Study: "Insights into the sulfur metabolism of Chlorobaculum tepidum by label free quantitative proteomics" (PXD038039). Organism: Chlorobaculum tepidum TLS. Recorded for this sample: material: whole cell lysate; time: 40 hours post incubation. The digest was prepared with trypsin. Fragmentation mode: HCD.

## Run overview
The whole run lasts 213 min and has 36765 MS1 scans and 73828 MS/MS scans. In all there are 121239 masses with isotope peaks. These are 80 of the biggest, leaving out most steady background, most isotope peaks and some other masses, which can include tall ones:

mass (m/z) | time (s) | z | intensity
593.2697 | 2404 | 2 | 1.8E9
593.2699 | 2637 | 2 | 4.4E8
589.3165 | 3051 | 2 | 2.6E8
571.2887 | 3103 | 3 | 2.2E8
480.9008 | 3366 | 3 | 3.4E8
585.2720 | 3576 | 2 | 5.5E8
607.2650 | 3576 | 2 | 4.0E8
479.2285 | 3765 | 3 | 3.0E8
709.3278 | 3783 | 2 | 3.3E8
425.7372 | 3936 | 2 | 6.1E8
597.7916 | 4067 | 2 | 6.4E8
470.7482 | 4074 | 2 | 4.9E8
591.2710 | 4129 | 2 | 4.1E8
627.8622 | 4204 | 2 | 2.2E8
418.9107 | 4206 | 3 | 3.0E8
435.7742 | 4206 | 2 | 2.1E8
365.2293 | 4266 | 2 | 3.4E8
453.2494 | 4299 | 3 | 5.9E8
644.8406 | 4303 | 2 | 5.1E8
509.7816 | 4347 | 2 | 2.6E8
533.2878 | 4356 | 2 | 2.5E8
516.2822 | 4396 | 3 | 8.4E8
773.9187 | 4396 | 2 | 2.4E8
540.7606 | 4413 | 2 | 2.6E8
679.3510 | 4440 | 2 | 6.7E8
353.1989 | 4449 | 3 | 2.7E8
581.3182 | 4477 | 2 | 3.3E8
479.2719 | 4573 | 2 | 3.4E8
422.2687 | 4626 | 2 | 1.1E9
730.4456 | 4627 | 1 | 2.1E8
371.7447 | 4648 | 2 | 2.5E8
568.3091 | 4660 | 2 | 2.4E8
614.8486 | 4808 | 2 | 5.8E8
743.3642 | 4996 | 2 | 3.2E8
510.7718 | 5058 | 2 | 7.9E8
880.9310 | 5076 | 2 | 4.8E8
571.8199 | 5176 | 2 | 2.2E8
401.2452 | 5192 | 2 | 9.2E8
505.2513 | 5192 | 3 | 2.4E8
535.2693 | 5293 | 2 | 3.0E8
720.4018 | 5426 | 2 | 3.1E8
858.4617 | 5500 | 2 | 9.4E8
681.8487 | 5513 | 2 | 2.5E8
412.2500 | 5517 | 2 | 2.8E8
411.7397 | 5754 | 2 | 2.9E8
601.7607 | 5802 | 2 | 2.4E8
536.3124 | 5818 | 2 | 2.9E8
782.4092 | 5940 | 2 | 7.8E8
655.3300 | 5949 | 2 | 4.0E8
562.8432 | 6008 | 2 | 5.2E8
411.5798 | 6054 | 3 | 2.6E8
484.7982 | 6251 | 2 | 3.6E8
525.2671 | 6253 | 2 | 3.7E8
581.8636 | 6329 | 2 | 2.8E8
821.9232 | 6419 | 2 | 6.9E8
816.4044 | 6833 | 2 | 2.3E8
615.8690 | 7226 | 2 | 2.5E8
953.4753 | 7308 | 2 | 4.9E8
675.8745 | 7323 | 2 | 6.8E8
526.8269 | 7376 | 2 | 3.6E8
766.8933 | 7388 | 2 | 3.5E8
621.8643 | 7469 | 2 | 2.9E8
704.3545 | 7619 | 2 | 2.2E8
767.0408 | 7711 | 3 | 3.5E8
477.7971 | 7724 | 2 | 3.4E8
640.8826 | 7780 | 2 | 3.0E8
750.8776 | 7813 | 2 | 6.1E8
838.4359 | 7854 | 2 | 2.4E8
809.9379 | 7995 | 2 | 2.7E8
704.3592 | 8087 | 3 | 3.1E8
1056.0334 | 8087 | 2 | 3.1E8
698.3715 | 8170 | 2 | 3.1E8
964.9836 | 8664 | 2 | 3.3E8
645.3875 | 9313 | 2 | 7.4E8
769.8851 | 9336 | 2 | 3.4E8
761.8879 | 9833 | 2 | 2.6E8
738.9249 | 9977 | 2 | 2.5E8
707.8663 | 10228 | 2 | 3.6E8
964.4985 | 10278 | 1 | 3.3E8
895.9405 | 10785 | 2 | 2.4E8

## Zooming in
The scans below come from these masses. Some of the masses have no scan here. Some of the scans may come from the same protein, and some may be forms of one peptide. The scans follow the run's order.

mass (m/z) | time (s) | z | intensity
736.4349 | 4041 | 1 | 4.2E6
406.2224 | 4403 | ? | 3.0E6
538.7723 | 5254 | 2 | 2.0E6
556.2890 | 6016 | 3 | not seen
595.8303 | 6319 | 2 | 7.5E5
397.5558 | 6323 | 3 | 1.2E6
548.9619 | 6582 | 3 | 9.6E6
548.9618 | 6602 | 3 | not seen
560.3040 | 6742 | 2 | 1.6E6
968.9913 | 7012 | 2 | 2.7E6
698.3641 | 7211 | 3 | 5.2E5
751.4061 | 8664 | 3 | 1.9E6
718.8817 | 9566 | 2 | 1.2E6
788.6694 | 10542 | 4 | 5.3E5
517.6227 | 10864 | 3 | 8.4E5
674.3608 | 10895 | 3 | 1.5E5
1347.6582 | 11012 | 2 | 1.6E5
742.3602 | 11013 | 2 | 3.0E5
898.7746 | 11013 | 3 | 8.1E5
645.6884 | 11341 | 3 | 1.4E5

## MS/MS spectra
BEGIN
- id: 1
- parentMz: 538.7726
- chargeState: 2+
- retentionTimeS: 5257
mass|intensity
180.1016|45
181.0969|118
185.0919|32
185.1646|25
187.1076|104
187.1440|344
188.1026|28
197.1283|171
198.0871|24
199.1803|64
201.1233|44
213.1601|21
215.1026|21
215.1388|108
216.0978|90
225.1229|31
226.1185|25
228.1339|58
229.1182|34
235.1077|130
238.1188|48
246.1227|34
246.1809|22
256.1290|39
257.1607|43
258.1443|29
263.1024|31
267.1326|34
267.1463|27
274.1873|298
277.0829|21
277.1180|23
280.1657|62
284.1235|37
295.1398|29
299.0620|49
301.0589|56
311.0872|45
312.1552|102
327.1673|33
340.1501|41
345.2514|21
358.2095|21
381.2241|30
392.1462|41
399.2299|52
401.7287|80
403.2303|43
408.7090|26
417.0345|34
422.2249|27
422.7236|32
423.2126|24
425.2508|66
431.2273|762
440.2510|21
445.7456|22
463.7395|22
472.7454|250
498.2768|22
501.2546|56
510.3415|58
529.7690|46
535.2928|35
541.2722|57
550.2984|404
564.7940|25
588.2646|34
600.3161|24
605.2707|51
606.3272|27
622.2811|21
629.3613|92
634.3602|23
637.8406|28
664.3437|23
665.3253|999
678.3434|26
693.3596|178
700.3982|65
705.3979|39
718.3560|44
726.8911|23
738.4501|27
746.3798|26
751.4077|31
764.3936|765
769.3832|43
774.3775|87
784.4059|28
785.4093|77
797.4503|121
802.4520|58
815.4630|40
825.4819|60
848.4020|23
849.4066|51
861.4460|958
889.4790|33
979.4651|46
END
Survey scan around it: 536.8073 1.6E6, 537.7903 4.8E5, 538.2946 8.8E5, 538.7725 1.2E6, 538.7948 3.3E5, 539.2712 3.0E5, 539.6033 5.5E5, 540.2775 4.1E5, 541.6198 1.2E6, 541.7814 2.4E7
Interpreted peaks: y2 +VR (274.1873) | y3 +E (403.2303) | y4 +F (550.2984) | y5 +D (665.3253) | y6 +V (764.3936) | y7 +P (861.4460) | y7^2 (431.2273) | b3 +GGT (216.0978) | y2-17 (257.1607) | y6-18 (746.3798) | y7-18^2 (422.2249) | y8-18^2 (472.7454) | y9-18^2 (501.2546) | b3-18 (198.0871) | b4-18 (295.1398) | a3 (188.1026) | parent-18^2 (529.7690) | int(VD-28) (187.1076) | int(PV) (197.1283) | int(EV-28) (201.1233) | int(VD) (215.1026) | int(EV) (229.1182) | int(DF-28) (235.1077) | int(GTP-18) (238.1188) | int(GTP) (256.1290) | int(DF) (263.1024) | int(FE) (277.1180) | int(PVD) (312.1552) | int(DFE) (392.1462) | int(PVDFE) (588.2646)
Ranked matches:
#1 GGTPVDFEVR (prob. 99%)
From: DNA polymerase III subunit alpha (dnaE, Q8KE50)

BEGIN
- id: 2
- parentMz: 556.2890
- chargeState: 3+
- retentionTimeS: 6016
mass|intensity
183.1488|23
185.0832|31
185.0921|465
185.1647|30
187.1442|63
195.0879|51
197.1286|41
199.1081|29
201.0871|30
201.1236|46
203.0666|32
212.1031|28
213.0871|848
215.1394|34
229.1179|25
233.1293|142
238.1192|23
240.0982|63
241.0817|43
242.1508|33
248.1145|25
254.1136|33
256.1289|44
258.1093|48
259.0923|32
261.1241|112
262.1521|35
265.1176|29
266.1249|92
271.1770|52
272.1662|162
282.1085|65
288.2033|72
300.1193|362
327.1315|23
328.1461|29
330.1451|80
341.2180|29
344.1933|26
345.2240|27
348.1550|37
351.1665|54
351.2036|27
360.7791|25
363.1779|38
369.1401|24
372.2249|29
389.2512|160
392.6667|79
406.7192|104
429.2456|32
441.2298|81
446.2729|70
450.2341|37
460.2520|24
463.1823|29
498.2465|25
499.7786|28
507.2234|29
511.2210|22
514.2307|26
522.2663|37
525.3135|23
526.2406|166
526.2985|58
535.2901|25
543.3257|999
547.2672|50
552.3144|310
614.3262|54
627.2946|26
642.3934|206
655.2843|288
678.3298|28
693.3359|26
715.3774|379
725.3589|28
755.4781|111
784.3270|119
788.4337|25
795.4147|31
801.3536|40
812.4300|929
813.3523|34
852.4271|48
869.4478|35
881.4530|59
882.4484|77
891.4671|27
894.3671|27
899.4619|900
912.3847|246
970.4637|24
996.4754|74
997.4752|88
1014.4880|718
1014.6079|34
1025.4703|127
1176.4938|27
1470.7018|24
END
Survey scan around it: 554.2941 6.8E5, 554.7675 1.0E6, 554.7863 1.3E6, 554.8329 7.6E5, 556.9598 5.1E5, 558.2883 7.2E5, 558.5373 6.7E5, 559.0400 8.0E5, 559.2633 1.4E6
Interpreted peaks: y2 +IR (288.2033) | y3 +T (389.2512) | y4 +G (446.2729) | y5 +P (543.3257) | y5^2 (272.1662) | y6 +V (642.3934) | y7 +L (755.4781) | b2 +HG (195.0879) | b3 +A (266.1249) | b4 +P (363.1779) | b5 +Y (526.2406) | b6 +E (655.2843) | b6^2 (328.1461) | b7 +E (784.3270) | b7^2 (392.6667) | b8 +Q (912.3847) | b9 +L (1025.4703) | y2-17 (271.1770) | y3-17 (372.2249) | y4-17 (429.2456) | y5-18 (525.3135) | y5-17 (526.2985) | b3-18 (248.1145) | b8-18 (894.3671) | a5 (498.2465) | a9 (997.4752) | int(PGT-18) (238.1192) | int(PGT) (256.1289) | int(QLV) (341.2180)
Ranked matches:
#1 HGAPYEEQLVPGTIR (prob. 99%)
From: DNA polymerase III subunit alpha (dnaE, Q8KE50)

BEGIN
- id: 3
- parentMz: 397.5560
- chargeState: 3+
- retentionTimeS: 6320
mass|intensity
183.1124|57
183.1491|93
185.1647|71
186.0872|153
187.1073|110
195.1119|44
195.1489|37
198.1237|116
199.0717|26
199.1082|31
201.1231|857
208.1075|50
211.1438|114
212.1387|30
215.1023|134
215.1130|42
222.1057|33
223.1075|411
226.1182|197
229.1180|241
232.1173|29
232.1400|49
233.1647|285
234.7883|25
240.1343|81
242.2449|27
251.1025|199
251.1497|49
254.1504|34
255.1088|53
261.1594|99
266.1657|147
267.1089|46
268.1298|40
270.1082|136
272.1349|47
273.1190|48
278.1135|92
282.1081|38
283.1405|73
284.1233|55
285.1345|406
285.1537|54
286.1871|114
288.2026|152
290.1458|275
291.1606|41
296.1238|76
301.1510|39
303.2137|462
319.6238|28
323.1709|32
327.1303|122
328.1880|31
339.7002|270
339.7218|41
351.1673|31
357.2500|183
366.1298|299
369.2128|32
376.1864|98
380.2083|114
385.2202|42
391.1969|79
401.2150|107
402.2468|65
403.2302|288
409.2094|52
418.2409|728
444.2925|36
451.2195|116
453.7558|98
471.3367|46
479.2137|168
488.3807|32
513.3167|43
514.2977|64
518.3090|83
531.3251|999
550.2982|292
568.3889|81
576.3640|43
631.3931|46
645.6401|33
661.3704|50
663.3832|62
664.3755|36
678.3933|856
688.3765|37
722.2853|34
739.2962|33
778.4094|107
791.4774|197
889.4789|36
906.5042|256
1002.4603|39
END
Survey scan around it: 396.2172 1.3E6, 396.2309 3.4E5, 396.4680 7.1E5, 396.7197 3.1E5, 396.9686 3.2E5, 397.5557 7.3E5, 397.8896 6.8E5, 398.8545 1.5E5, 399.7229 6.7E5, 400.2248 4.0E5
Interpreted peaks: y2 +RK (303.2137) | y3 +D (418.2409) | y4 +I (531.3251) | y4^2 (266.1657) | y5 +F (678.3933) | y5^2 (339.7002) | y6 +L (791.4774) | y7 +D (906.5042) | y7^2 (453.7558) | b2 +NA (186.0872) | b3 +V (285.1537) | y2-17 (286.1871) | y3-17 (401.2150) | y4-18 (513.3167) | y4-17 (514.2977) | y5-17 (661.3704) | y7-17 (889.4789) | b3-17 (268.1298) | int(VDL) (328.1880) | int(DLF) (376.1864) | int(IDR) (385.2202)
Ranked matches:
#1 NAVDLFIDRK (prob. 99%)
From: DNA polymerase III subunit alpha (dnaE, Q8KE50)

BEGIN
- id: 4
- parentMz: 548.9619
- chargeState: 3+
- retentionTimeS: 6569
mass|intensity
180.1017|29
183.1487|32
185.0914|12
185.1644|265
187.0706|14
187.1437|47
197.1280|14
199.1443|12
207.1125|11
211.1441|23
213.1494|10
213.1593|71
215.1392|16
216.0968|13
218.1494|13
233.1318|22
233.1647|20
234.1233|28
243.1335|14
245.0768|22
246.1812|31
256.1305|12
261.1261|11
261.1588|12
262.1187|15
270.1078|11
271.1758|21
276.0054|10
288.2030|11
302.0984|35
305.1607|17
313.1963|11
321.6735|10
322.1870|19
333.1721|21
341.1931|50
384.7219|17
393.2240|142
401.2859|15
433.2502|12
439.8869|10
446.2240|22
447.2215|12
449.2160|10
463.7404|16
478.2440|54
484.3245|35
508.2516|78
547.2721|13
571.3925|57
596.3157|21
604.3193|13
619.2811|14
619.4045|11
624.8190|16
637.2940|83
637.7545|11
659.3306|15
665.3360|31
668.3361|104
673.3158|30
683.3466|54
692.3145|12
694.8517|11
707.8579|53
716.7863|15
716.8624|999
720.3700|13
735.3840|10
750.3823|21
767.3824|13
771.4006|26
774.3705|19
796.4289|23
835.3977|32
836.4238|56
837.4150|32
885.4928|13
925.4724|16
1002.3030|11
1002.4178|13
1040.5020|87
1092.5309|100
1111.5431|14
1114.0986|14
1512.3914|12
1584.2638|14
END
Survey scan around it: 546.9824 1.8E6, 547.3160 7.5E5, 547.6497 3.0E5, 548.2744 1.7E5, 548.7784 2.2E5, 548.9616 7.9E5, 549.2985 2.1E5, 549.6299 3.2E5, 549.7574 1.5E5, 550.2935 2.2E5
Interpreted peaks: y2 +FR (322.1870) | y3 +A (393.2240) | y4 +D (508.2516) | y5 +E (637.2940) | y6 +L (750.3823) | y7 +S (837.4150) | y10 +PGT (1092.5309) | y11^2 +R (624.8190) | y12^2 +S (668.3361) | y13^2 +P (716.8624) | y13^3 (478.2440) | b2 +LV (213.1593) | y2-17 (305.1607) | y5-18 (619.2811) | y12-18^2 (659.3306) | y13-18^2 (707.8579) | a2 (185.1644) | int(PS) (185.0914) | int(DA) (187.0706) | int(VP) (197.1280) | int(LE-28) (215.1392) | int(LE) (243.1335) | int(ED) (245.0768) | int(PGT) (256.1305) | int(PSR) (341.1931) | int(PSRPGT) (596.3157)
Ranked matches:
#1 LVPSRPGTSLEDAFR (prob. 99%)
From: DNA polymerase III subunit alpha (dnaE, Q8KE50)

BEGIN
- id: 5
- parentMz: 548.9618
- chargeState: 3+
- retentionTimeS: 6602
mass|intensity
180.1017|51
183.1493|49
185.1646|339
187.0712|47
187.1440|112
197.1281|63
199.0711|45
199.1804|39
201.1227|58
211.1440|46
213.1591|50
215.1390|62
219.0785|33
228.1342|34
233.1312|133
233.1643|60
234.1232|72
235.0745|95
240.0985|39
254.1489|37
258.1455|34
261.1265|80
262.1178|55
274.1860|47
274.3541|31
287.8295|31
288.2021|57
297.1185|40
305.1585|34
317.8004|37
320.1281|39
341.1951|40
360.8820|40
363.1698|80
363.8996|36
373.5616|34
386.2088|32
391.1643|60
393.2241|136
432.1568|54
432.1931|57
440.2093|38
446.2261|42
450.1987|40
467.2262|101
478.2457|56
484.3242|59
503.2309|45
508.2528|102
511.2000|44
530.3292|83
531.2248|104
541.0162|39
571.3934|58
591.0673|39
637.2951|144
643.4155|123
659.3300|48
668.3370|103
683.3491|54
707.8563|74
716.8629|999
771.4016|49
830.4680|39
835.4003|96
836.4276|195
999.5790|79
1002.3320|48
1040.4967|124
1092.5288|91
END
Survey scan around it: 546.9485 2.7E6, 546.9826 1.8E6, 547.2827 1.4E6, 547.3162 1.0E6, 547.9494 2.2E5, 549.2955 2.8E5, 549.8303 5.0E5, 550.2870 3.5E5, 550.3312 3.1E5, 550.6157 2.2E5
Same precursor as scan 4. Shared peaks include that scan's b2, y3, y4, y5, y10, y12^2, y13^2 and y13^3.
Interpreted peaks: y3 +AFR (393.2241) | y4 +D (508.2528) | y5 +E (637.2951) | y10 (1092.5288) | y12^2 +SR (668.3370) | y13^2 +P (716.8629) | y13^3 (478.2457) | b2 +LV (213.1591) | y2-17 (305.1585) | y12-18^2 (659.3300) | y13-18^2 (707.8563) | a2 (185.1646) | int(PSR) (341.1951)
Ranked matches:
#1 LVPSRPGTSLEDAFR (prob. 90%)
From: DNA polymerase III subunit alpha (dnaE, Q8KE50)

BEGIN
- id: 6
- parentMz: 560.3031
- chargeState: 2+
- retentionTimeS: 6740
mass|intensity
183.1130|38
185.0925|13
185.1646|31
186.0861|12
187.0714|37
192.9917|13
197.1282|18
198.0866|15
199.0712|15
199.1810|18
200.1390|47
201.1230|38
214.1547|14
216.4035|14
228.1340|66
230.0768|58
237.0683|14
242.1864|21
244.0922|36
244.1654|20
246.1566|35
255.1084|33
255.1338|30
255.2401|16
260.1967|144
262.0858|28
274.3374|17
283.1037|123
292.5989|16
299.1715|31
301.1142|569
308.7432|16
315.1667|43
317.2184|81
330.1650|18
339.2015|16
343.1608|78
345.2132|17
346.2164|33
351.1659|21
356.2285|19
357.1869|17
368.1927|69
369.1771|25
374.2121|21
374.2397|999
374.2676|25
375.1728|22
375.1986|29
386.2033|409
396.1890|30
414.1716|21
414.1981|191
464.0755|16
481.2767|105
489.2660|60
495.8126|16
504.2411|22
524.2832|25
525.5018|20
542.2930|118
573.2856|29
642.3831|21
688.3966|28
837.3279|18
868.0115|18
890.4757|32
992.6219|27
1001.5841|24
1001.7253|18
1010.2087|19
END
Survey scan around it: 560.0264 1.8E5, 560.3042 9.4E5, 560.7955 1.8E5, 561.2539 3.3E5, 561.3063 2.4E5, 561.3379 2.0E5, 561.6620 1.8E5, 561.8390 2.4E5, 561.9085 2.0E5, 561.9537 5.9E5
Interpreted peaks: none
Ranked matches: unknown

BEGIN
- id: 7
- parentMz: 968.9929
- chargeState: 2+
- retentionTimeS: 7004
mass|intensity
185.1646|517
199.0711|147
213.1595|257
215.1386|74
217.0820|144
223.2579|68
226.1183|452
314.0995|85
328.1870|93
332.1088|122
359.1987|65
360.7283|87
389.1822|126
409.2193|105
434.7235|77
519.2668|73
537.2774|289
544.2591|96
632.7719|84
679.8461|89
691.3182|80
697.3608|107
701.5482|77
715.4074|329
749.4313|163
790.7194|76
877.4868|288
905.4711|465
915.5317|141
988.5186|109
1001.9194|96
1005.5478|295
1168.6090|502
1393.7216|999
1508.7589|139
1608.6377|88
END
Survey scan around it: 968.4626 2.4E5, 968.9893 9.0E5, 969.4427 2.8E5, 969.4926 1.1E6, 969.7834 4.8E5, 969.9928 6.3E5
Interpreted peaks: y3 +YAR (409.2193) | y4 +Q (537.2774) | y6 +LV (749.4313) | y7 +Q (877.4868) | y8 +Q (1005.5478) | y9 +Y (1168.6090) | y11 +PQ (1393.7216) | y11^2 (697.3608) | y12 +D (1508.7589) | b2 +LV (213.1595) | b3 +D (328.1870) | b5 +TD (544.2591) | y4-18 (519.2668) | y8-17 (988.5186) | a2 (185.1646) | int(DT-18) (199.0711) | int(DT) (217.0820) | int(PQ) (226.1183) | int(DTD-18) (314.0995) | int(DTD) (332.1088) | int(PQY) (389.1822)
Ranked matches:
#1 LVDTDPQYQQLVQYAR (prob. 99%)
From: DNA polymerase III subunit alpha (dnaE, Q8KE50)

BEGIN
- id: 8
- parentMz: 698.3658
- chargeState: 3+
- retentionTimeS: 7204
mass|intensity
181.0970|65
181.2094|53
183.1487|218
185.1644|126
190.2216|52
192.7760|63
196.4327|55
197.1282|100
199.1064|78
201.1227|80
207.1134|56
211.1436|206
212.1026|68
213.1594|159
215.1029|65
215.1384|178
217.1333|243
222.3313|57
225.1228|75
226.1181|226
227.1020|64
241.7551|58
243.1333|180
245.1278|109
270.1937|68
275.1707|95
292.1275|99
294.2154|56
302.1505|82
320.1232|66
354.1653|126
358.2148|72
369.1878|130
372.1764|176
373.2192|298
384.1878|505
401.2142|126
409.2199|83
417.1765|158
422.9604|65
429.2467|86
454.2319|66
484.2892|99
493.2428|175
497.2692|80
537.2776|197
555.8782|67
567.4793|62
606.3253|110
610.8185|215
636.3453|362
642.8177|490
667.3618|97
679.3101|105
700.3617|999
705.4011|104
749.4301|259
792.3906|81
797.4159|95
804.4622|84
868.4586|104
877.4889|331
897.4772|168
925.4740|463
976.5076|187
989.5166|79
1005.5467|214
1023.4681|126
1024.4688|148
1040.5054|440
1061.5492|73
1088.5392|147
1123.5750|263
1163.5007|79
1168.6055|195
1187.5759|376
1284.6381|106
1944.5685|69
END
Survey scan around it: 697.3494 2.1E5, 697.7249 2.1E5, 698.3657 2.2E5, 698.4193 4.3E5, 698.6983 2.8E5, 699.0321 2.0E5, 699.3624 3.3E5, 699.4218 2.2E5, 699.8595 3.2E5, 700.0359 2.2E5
Against scan 7, this peptide measures about 156.10 Da heavier. Recurring here: that scan's y3, y4, y6, y7, y8 and y9. Shifted by that mass: scan 7's b3 to 484.2892 (b4 here), b5 to 700.3617 (b6 here).
Interpreted peaks: y3 +YAR (409.2199) | y4 +Q (537.2776) | y5 +V (636.3453) | y6 +L (749.4301) | y7 +Q (877.4889) | y8 +Q (1005.5467) | y9 +Y (1168.6055) | b2 +RL (270.1937) | b4 +VD (484.2892) | b6 +TD (700.3617) | b7 +P (797.4159) | b8 +Q (925.4740) | b9 +Y (1088.5392) | b8-18^2 (454.2319) | a8 (897.4772)
Ranked matches:
#1 RLVDTDPQYQQLVQYAR (prob. 99%)
From: DNA polymerase III subunit alpha (dnaE, Q8KE50)
Probable second peptide in the scan: IPFGDYVIAM[Oxidation]QK, charge 2, m/z 699.36; its peaks: b2 (211.1436) | y2 (275.1707) | b3 (358.2148) | y4 (493.2428) | y5 (606.3253) | y6 (705.4011) | b7 (792.3906) | y7 (868.4586) | b9 (976.5076) | y9 (1040.5054) | y10 (1187.5759)

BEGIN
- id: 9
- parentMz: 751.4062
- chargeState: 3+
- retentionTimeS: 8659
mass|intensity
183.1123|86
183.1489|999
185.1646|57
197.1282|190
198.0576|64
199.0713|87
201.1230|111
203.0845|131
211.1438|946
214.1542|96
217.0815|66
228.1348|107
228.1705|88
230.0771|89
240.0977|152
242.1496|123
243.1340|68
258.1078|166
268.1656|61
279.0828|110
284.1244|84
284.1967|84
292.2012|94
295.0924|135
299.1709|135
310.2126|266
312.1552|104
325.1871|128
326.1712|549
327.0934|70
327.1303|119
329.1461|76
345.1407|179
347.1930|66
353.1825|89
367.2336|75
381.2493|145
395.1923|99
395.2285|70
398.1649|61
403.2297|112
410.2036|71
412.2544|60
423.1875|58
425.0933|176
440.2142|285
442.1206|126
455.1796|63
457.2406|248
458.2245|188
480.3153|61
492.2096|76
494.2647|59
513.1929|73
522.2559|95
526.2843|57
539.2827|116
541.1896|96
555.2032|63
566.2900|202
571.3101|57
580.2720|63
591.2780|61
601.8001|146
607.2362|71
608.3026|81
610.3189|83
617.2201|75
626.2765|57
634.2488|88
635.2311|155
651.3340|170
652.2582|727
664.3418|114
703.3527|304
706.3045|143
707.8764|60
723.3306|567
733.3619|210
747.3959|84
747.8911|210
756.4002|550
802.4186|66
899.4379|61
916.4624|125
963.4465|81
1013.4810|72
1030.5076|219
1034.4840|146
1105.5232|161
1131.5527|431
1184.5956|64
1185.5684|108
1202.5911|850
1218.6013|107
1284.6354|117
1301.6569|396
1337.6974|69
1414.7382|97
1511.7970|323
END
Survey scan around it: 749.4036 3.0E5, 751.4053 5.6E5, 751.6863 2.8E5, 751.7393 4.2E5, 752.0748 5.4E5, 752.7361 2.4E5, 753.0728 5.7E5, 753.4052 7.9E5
Interpreted peaks: y3 +LDR (403.2297) | y4 +Y (566.2900) | y5 +H (703.3527) | y6 +V (802.4186) | y7 +N (916.4624) | y8 +N (1030.5076) | y9 +T (1131.5527) | y10 +A (1202.5911) | y10^2 (601.8001) | y11 +V (1301.6569) | y11^2 (651.3340) | y12 +L (1414.7382) | y12^2 (707.8764) | y13 +P (1511.7970) | y13^2 (756.4002) | b2 +LS (201.1230) | b4 +EQ (458.2245) | b5 +L (571.3101) | y7-17 (899.4379) | y8-17 (1013.4810) | y10-17 (1185.5684) | y11-17 (1284.6354) | y13-18^2 (747.3959) | y13-17^2 (747.8911) | b2-18 (183.1123) | b3-18 (312.1552) | b4-18 (440.2142) | b6-18 (610.3189) | int(GIP) (268.1656) | int(LGI) (284.1967) | int(QLG) (299.1709) | int(PLV) (310.2126) | int(SEQ-18) (327.1303) | int(SEQ) (345.1407) | int(LGIP) (381.2493) | int(QLGI) (412.2544)
Ranked matches:
#1 LSEQLGIPLVATNNVHYLDR (prob. 99%)
From: DNA polymerase III subunit alpha (dnaE, Q8KE50)

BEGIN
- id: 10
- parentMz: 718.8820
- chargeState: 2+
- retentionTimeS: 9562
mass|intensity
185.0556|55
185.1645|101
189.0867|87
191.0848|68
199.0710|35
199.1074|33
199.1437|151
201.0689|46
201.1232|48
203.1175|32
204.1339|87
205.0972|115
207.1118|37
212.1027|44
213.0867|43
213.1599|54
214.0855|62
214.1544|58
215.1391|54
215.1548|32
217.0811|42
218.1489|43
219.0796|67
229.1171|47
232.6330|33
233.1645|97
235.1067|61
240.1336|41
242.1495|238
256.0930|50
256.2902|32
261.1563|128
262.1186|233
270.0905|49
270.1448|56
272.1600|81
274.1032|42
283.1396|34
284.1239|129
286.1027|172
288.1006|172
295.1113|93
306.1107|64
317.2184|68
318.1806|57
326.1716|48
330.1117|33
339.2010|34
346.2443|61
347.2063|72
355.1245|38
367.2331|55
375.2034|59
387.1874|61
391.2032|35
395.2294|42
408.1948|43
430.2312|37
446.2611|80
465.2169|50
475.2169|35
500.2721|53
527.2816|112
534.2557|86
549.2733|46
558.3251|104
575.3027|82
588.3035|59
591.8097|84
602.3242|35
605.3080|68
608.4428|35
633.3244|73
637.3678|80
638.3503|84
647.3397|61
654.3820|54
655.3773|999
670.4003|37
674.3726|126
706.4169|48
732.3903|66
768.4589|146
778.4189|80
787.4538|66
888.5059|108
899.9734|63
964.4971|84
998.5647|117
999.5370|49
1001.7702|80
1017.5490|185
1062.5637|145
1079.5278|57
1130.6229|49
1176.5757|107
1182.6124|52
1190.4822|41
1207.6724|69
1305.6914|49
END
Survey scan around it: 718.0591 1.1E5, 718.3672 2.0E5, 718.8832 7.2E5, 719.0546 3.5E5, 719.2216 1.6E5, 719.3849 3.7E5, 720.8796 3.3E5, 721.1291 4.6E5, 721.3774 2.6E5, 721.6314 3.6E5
Interpreted peaks: y2 +NK (261.1563) | y5 +PSI (558.3251) | y6 +P (655.3773) | y7 +L (768.4589) | y9 +FM[Oxidation] (1062.5637) | b2 +GF (205.0972) | b3 +G (262.1186) | b4 +I (375.2034) | y6-18 (637.3678) | y6-17 (638.3503) | y9-64 (998.5647) | b6-64 (605.3080) | a4 (347.2063) | int(FGI) (318.1806) | int(LPPS) (395.2294) | int(IFM[Oxidation]) (408.1948) | int(GIFM[Oxidation]) (465.2169)
Ranked matches:
#1 GFGIFM[Oxidation]LPPSINK (prob. 99%)
From: DNA polymerase III subunit alpha (dnaE, Q8KE50)

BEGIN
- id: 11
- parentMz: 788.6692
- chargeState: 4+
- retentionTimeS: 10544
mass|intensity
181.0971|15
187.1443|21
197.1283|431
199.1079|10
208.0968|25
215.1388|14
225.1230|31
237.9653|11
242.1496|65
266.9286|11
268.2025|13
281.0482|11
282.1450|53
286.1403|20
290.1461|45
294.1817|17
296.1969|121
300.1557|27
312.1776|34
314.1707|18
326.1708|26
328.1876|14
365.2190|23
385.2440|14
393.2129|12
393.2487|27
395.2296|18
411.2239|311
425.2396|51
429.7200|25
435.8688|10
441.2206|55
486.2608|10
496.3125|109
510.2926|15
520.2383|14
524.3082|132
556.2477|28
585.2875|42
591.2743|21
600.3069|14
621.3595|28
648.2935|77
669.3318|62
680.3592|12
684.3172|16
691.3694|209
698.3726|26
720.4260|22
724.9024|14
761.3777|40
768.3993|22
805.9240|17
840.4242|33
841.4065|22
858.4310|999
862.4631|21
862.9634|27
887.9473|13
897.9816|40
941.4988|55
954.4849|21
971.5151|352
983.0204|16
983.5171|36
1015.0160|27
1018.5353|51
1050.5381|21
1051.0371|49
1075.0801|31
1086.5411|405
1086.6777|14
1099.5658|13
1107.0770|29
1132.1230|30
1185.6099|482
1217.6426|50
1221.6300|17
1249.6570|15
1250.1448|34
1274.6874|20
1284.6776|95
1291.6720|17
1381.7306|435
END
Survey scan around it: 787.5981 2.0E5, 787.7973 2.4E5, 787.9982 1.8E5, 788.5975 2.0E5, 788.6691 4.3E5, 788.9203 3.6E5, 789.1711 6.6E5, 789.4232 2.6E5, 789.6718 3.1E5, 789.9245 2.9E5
Interpreted peaks: y2 +HR (312.1776) | y3 +E (441.2206) | y4 +D (556.2477) | y5 +I (669.3318) | y6 +V (768.3993) | y12 (1291.6720) | y14^2 +YR (805.9240) | y15^2 +L (862.4631) | y16^2 +A (897.9816) | y17^2 +S (941.4988) | y18^2 +M[Oxidation] (1015.0160) | y19^2 +A (1050.5381) | y20^2 +I (1107.0770) | b2 +LQ (242.1496) | y18-64^2 (983.0204) | y19-64^2 (1018.5353) | y20-64^2 (1075.0801) | b2-17 (225.1230) | y15^2 isotope (862.9634) | y18-64^2 isotope (983.5171) | y19^2 isotope (1051.0371)
Ranked matches:
#1 LQPTTIGDIIAM[Oxidation]SALYRPGALNAVIDEHR (prob. 90%)
From: DNA polymerase III subunit alpha (dnaE, Q8KE50)

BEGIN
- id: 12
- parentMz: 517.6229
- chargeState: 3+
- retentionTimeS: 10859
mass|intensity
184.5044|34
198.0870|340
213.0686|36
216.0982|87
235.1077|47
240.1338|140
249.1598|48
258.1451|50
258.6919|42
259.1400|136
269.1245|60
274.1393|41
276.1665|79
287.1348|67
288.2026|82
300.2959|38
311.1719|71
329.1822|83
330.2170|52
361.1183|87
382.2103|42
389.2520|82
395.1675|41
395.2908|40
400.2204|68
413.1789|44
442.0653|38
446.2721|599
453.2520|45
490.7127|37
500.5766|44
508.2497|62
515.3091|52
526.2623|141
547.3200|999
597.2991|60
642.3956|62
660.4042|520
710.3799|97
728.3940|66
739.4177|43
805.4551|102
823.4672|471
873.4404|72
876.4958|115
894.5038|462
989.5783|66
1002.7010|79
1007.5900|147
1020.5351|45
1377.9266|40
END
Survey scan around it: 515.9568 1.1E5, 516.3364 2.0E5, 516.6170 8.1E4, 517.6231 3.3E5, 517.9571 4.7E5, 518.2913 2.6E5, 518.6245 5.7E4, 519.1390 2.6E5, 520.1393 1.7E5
Interpreted peaks: y2 +TR (276.1665) | y3 +I (389.2520) | y4 +G (446.2721) | y5 +T (547.3200) | y6 +L (660.4042) | y7 +Y (823.4672) | y8 +A (894.5038) | y9 +I (1007.5900) | b3 +GSA (216.0982) | b4 +A (287.1348) | b9 (728.3940) | y2-17 (259.1400) | y6-18 (642.3956) | y7-18 (805.4551) | y8-18 (876.4958) | y9-18 (989.5783) | b3-18 (198.0870) | b4-18 (269.1245) | b6-18 (413.1789) | b7-18 (526.2623) | b9-18 (710.3799) | b10-18 (873.4404) | int(AY) (235.1077) | int(GSI-18) (240.1338) | int(GSI) (258.1451) | int(AGSI) (329.1822)
Ranked matches:
#1 GSAAGSIIAYLTGITR (prob. 99%)
From: DNA polymerase III subunit alpha (dnaE, Q8KE50)

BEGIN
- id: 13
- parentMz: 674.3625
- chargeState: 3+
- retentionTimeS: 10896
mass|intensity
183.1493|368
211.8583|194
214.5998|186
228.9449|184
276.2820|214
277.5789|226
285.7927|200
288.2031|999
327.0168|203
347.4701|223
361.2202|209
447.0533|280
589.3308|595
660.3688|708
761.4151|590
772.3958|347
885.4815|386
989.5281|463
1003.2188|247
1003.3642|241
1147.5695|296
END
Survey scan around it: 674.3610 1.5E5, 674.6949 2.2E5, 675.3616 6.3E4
Interpreted peaks: y2 +LR (288.2031) | y5 +SVD (589.3308) | y6 +A (660.3688) | y7 +T (761.4151) | y9 +DL (989.5281) | b7 (772.3958) | b8 +L (885.4815) | b10 +FD (1147.5695)
Ranked matches:
#1 DGKPFLNLFDLTASVDLR (prob. 90%)
From: DNA polymerase III subunit alpha (dnaE, Q8KE50)

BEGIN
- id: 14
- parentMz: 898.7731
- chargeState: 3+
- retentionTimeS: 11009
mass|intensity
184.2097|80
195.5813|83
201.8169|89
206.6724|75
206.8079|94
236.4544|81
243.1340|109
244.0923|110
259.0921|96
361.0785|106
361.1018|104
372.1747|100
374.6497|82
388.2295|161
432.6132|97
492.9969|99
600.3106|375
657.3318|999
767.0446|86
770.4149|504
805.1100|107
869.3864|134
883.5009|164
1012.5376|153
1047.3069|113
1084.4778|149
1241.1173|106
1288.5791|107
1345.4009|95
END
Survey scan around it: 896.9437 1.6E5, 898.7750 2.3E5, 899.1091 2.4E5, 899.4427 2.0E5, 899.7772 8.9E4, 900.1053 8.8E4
Interpreted peaks: y3 +NVR (388.2295) | y5 +PD (600.3106) | y6 +G (657.3318) | y7 +L (770.4149) | y8 +I (883.5009) | y9 +E (1012.5376) | b10 (1084.4778) | int(IE) (243.1340) | int(DQ) (244.0923) | int(EE) (259.0921) | int(LEE) (372.1747)
Ranked matches:
#1 NTPIEADDEVLDQLEEILGPDNVR (prob. 90%)
From: DNA polymerase III subunit alpha (dnaE, Q8KE50)

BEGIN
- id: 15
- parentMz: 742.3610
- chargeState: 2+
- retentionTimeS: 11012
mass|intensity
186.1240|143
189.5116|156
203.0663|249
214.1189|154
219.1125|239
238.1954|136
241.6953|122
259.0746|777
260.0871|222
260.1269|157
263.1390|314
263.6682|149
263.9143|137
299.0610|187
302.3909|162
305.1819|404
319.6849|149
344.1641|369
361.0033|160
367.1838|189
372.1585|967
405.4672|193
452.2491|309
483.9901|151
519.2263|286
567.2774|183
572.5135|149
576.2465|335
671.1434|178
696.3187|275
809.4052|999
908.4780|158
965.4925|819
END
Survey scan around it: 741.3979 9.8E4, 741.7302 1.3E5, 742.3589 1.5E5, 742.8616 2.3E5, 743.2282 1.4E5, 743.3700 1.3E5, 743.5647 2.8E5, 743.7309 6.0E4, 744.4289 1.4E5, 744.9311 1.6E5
Interpreted peaks: y3 +TGK (305.1819) | y4 +F (452.2491) | y5 +D (567.2774) | y6 +E (696.3187) | y7 +L (809.4052) | y8 +V (908.4780) | y9 +G (965.4925) | b2 +[Gln->pyro-Glu]-QM[Oxidation] (259.0746) | b3 +L (372.1585) | b4 +F (519.2263) | b5 +G (576.2465) | y2-18 (186.1240) | a3 (344.1641)
Ranked matches:
#1 [Gln->pyro-Glu]-QM[Oxidation]LFGVLEDFTGK (prob. 99%)
From: DNA polymerase III subunit alpha (dnaE, Q8KE50)

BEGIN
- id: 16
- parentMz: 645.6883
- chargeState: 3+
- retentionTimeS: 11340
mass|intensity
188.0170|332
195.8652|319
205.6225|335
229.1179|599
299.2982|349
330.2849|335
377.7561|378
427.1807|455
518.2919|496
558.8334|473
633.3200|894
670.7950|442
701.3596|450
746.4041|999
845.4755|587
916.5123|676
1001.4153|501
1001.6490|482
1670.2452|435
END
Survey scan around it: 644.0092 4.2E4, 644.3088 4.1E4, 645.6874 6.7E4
Interpreted peaks: y4 (518.2919) | y5 +D (633.3200) | y6 +I (746.4041) | y7 +V (845.4755) | y8 +A (916.5123) | b2 +ID (229.1179)
Ranked matches:
#1 IDYLGLETLAVIDETLR as its M+1 isotope (prob. 90%)
From: DNA polymerase III subunit alpha (dnaE, Q8KE50)

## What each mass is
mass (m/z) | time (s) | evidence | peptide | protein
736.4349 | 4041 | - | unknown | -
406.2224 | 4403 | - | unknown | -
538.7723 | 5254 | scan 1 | GGTPVDFEVR | dnaE
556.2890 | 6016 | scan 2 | HGAPYEEQLVPGTIR | dnaE
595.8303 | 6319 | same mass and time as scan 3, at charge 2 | NAVDLFIDRK | dnaE
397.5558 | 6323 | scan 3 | NAVDLFIDRK | dnaE
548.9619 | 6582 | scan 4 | LVPSRPGTSLEDAFR | dnaE
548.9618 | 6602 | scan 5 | LVPSRPGTSLEDAFR | dnaE
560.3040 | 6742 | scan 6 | unknown | -
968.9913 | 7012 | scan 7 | LVDTDPQYQQLVQYAR | dnaE
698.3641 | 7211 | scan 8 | RLVDTDPQYQQLVQYAR | dnaE
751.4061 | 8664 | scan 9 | LSEQLGIPLVATNNVHYLDR | dnaE
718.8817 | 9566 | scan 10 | GFGIFM[Oxidation]LPPSINK | dnaE
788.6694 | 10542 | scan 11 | LQPTTIGDIIAM[Oxidation]SALYRPGALNAVIDEHR | dnaE
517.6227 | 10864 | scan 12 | GSAAGSIIAYLTGITR | dnaE
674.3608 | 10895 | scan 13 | DGKPFLNLFDLTASVDLR | dnaE
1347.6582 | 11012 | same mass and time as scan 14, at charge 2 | NTPIEADDEVLDQLEEILGPDNVR | dnaE
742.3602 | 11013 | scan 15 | [Gln->pyro-Glu]-QM[Oxidation]LFGVLEDFTGK | dnaE
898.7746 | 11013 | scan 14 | NTPIEADDEVLDQLEEILGPDNVR | dnaE
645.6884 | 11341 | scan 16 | IDYLGLETLAVIDETLR as its M+1 isotope | dnaE

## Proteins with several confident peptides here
- Scans 1, 2, 3, 4, 5, 7, 8, 9, 10, 11, 12, 13, 14, 15 and 16: 14 peptides of DNA polymerase III subunit alpha (dnaE, Q8KE50). These scans cover residues 180-214, 366-381, 465-479, 486-502, 583-599, 648-686, 832-844, 885-902, 1043-1055, 1139-1148 and 1164-1187 of its 1190 residues.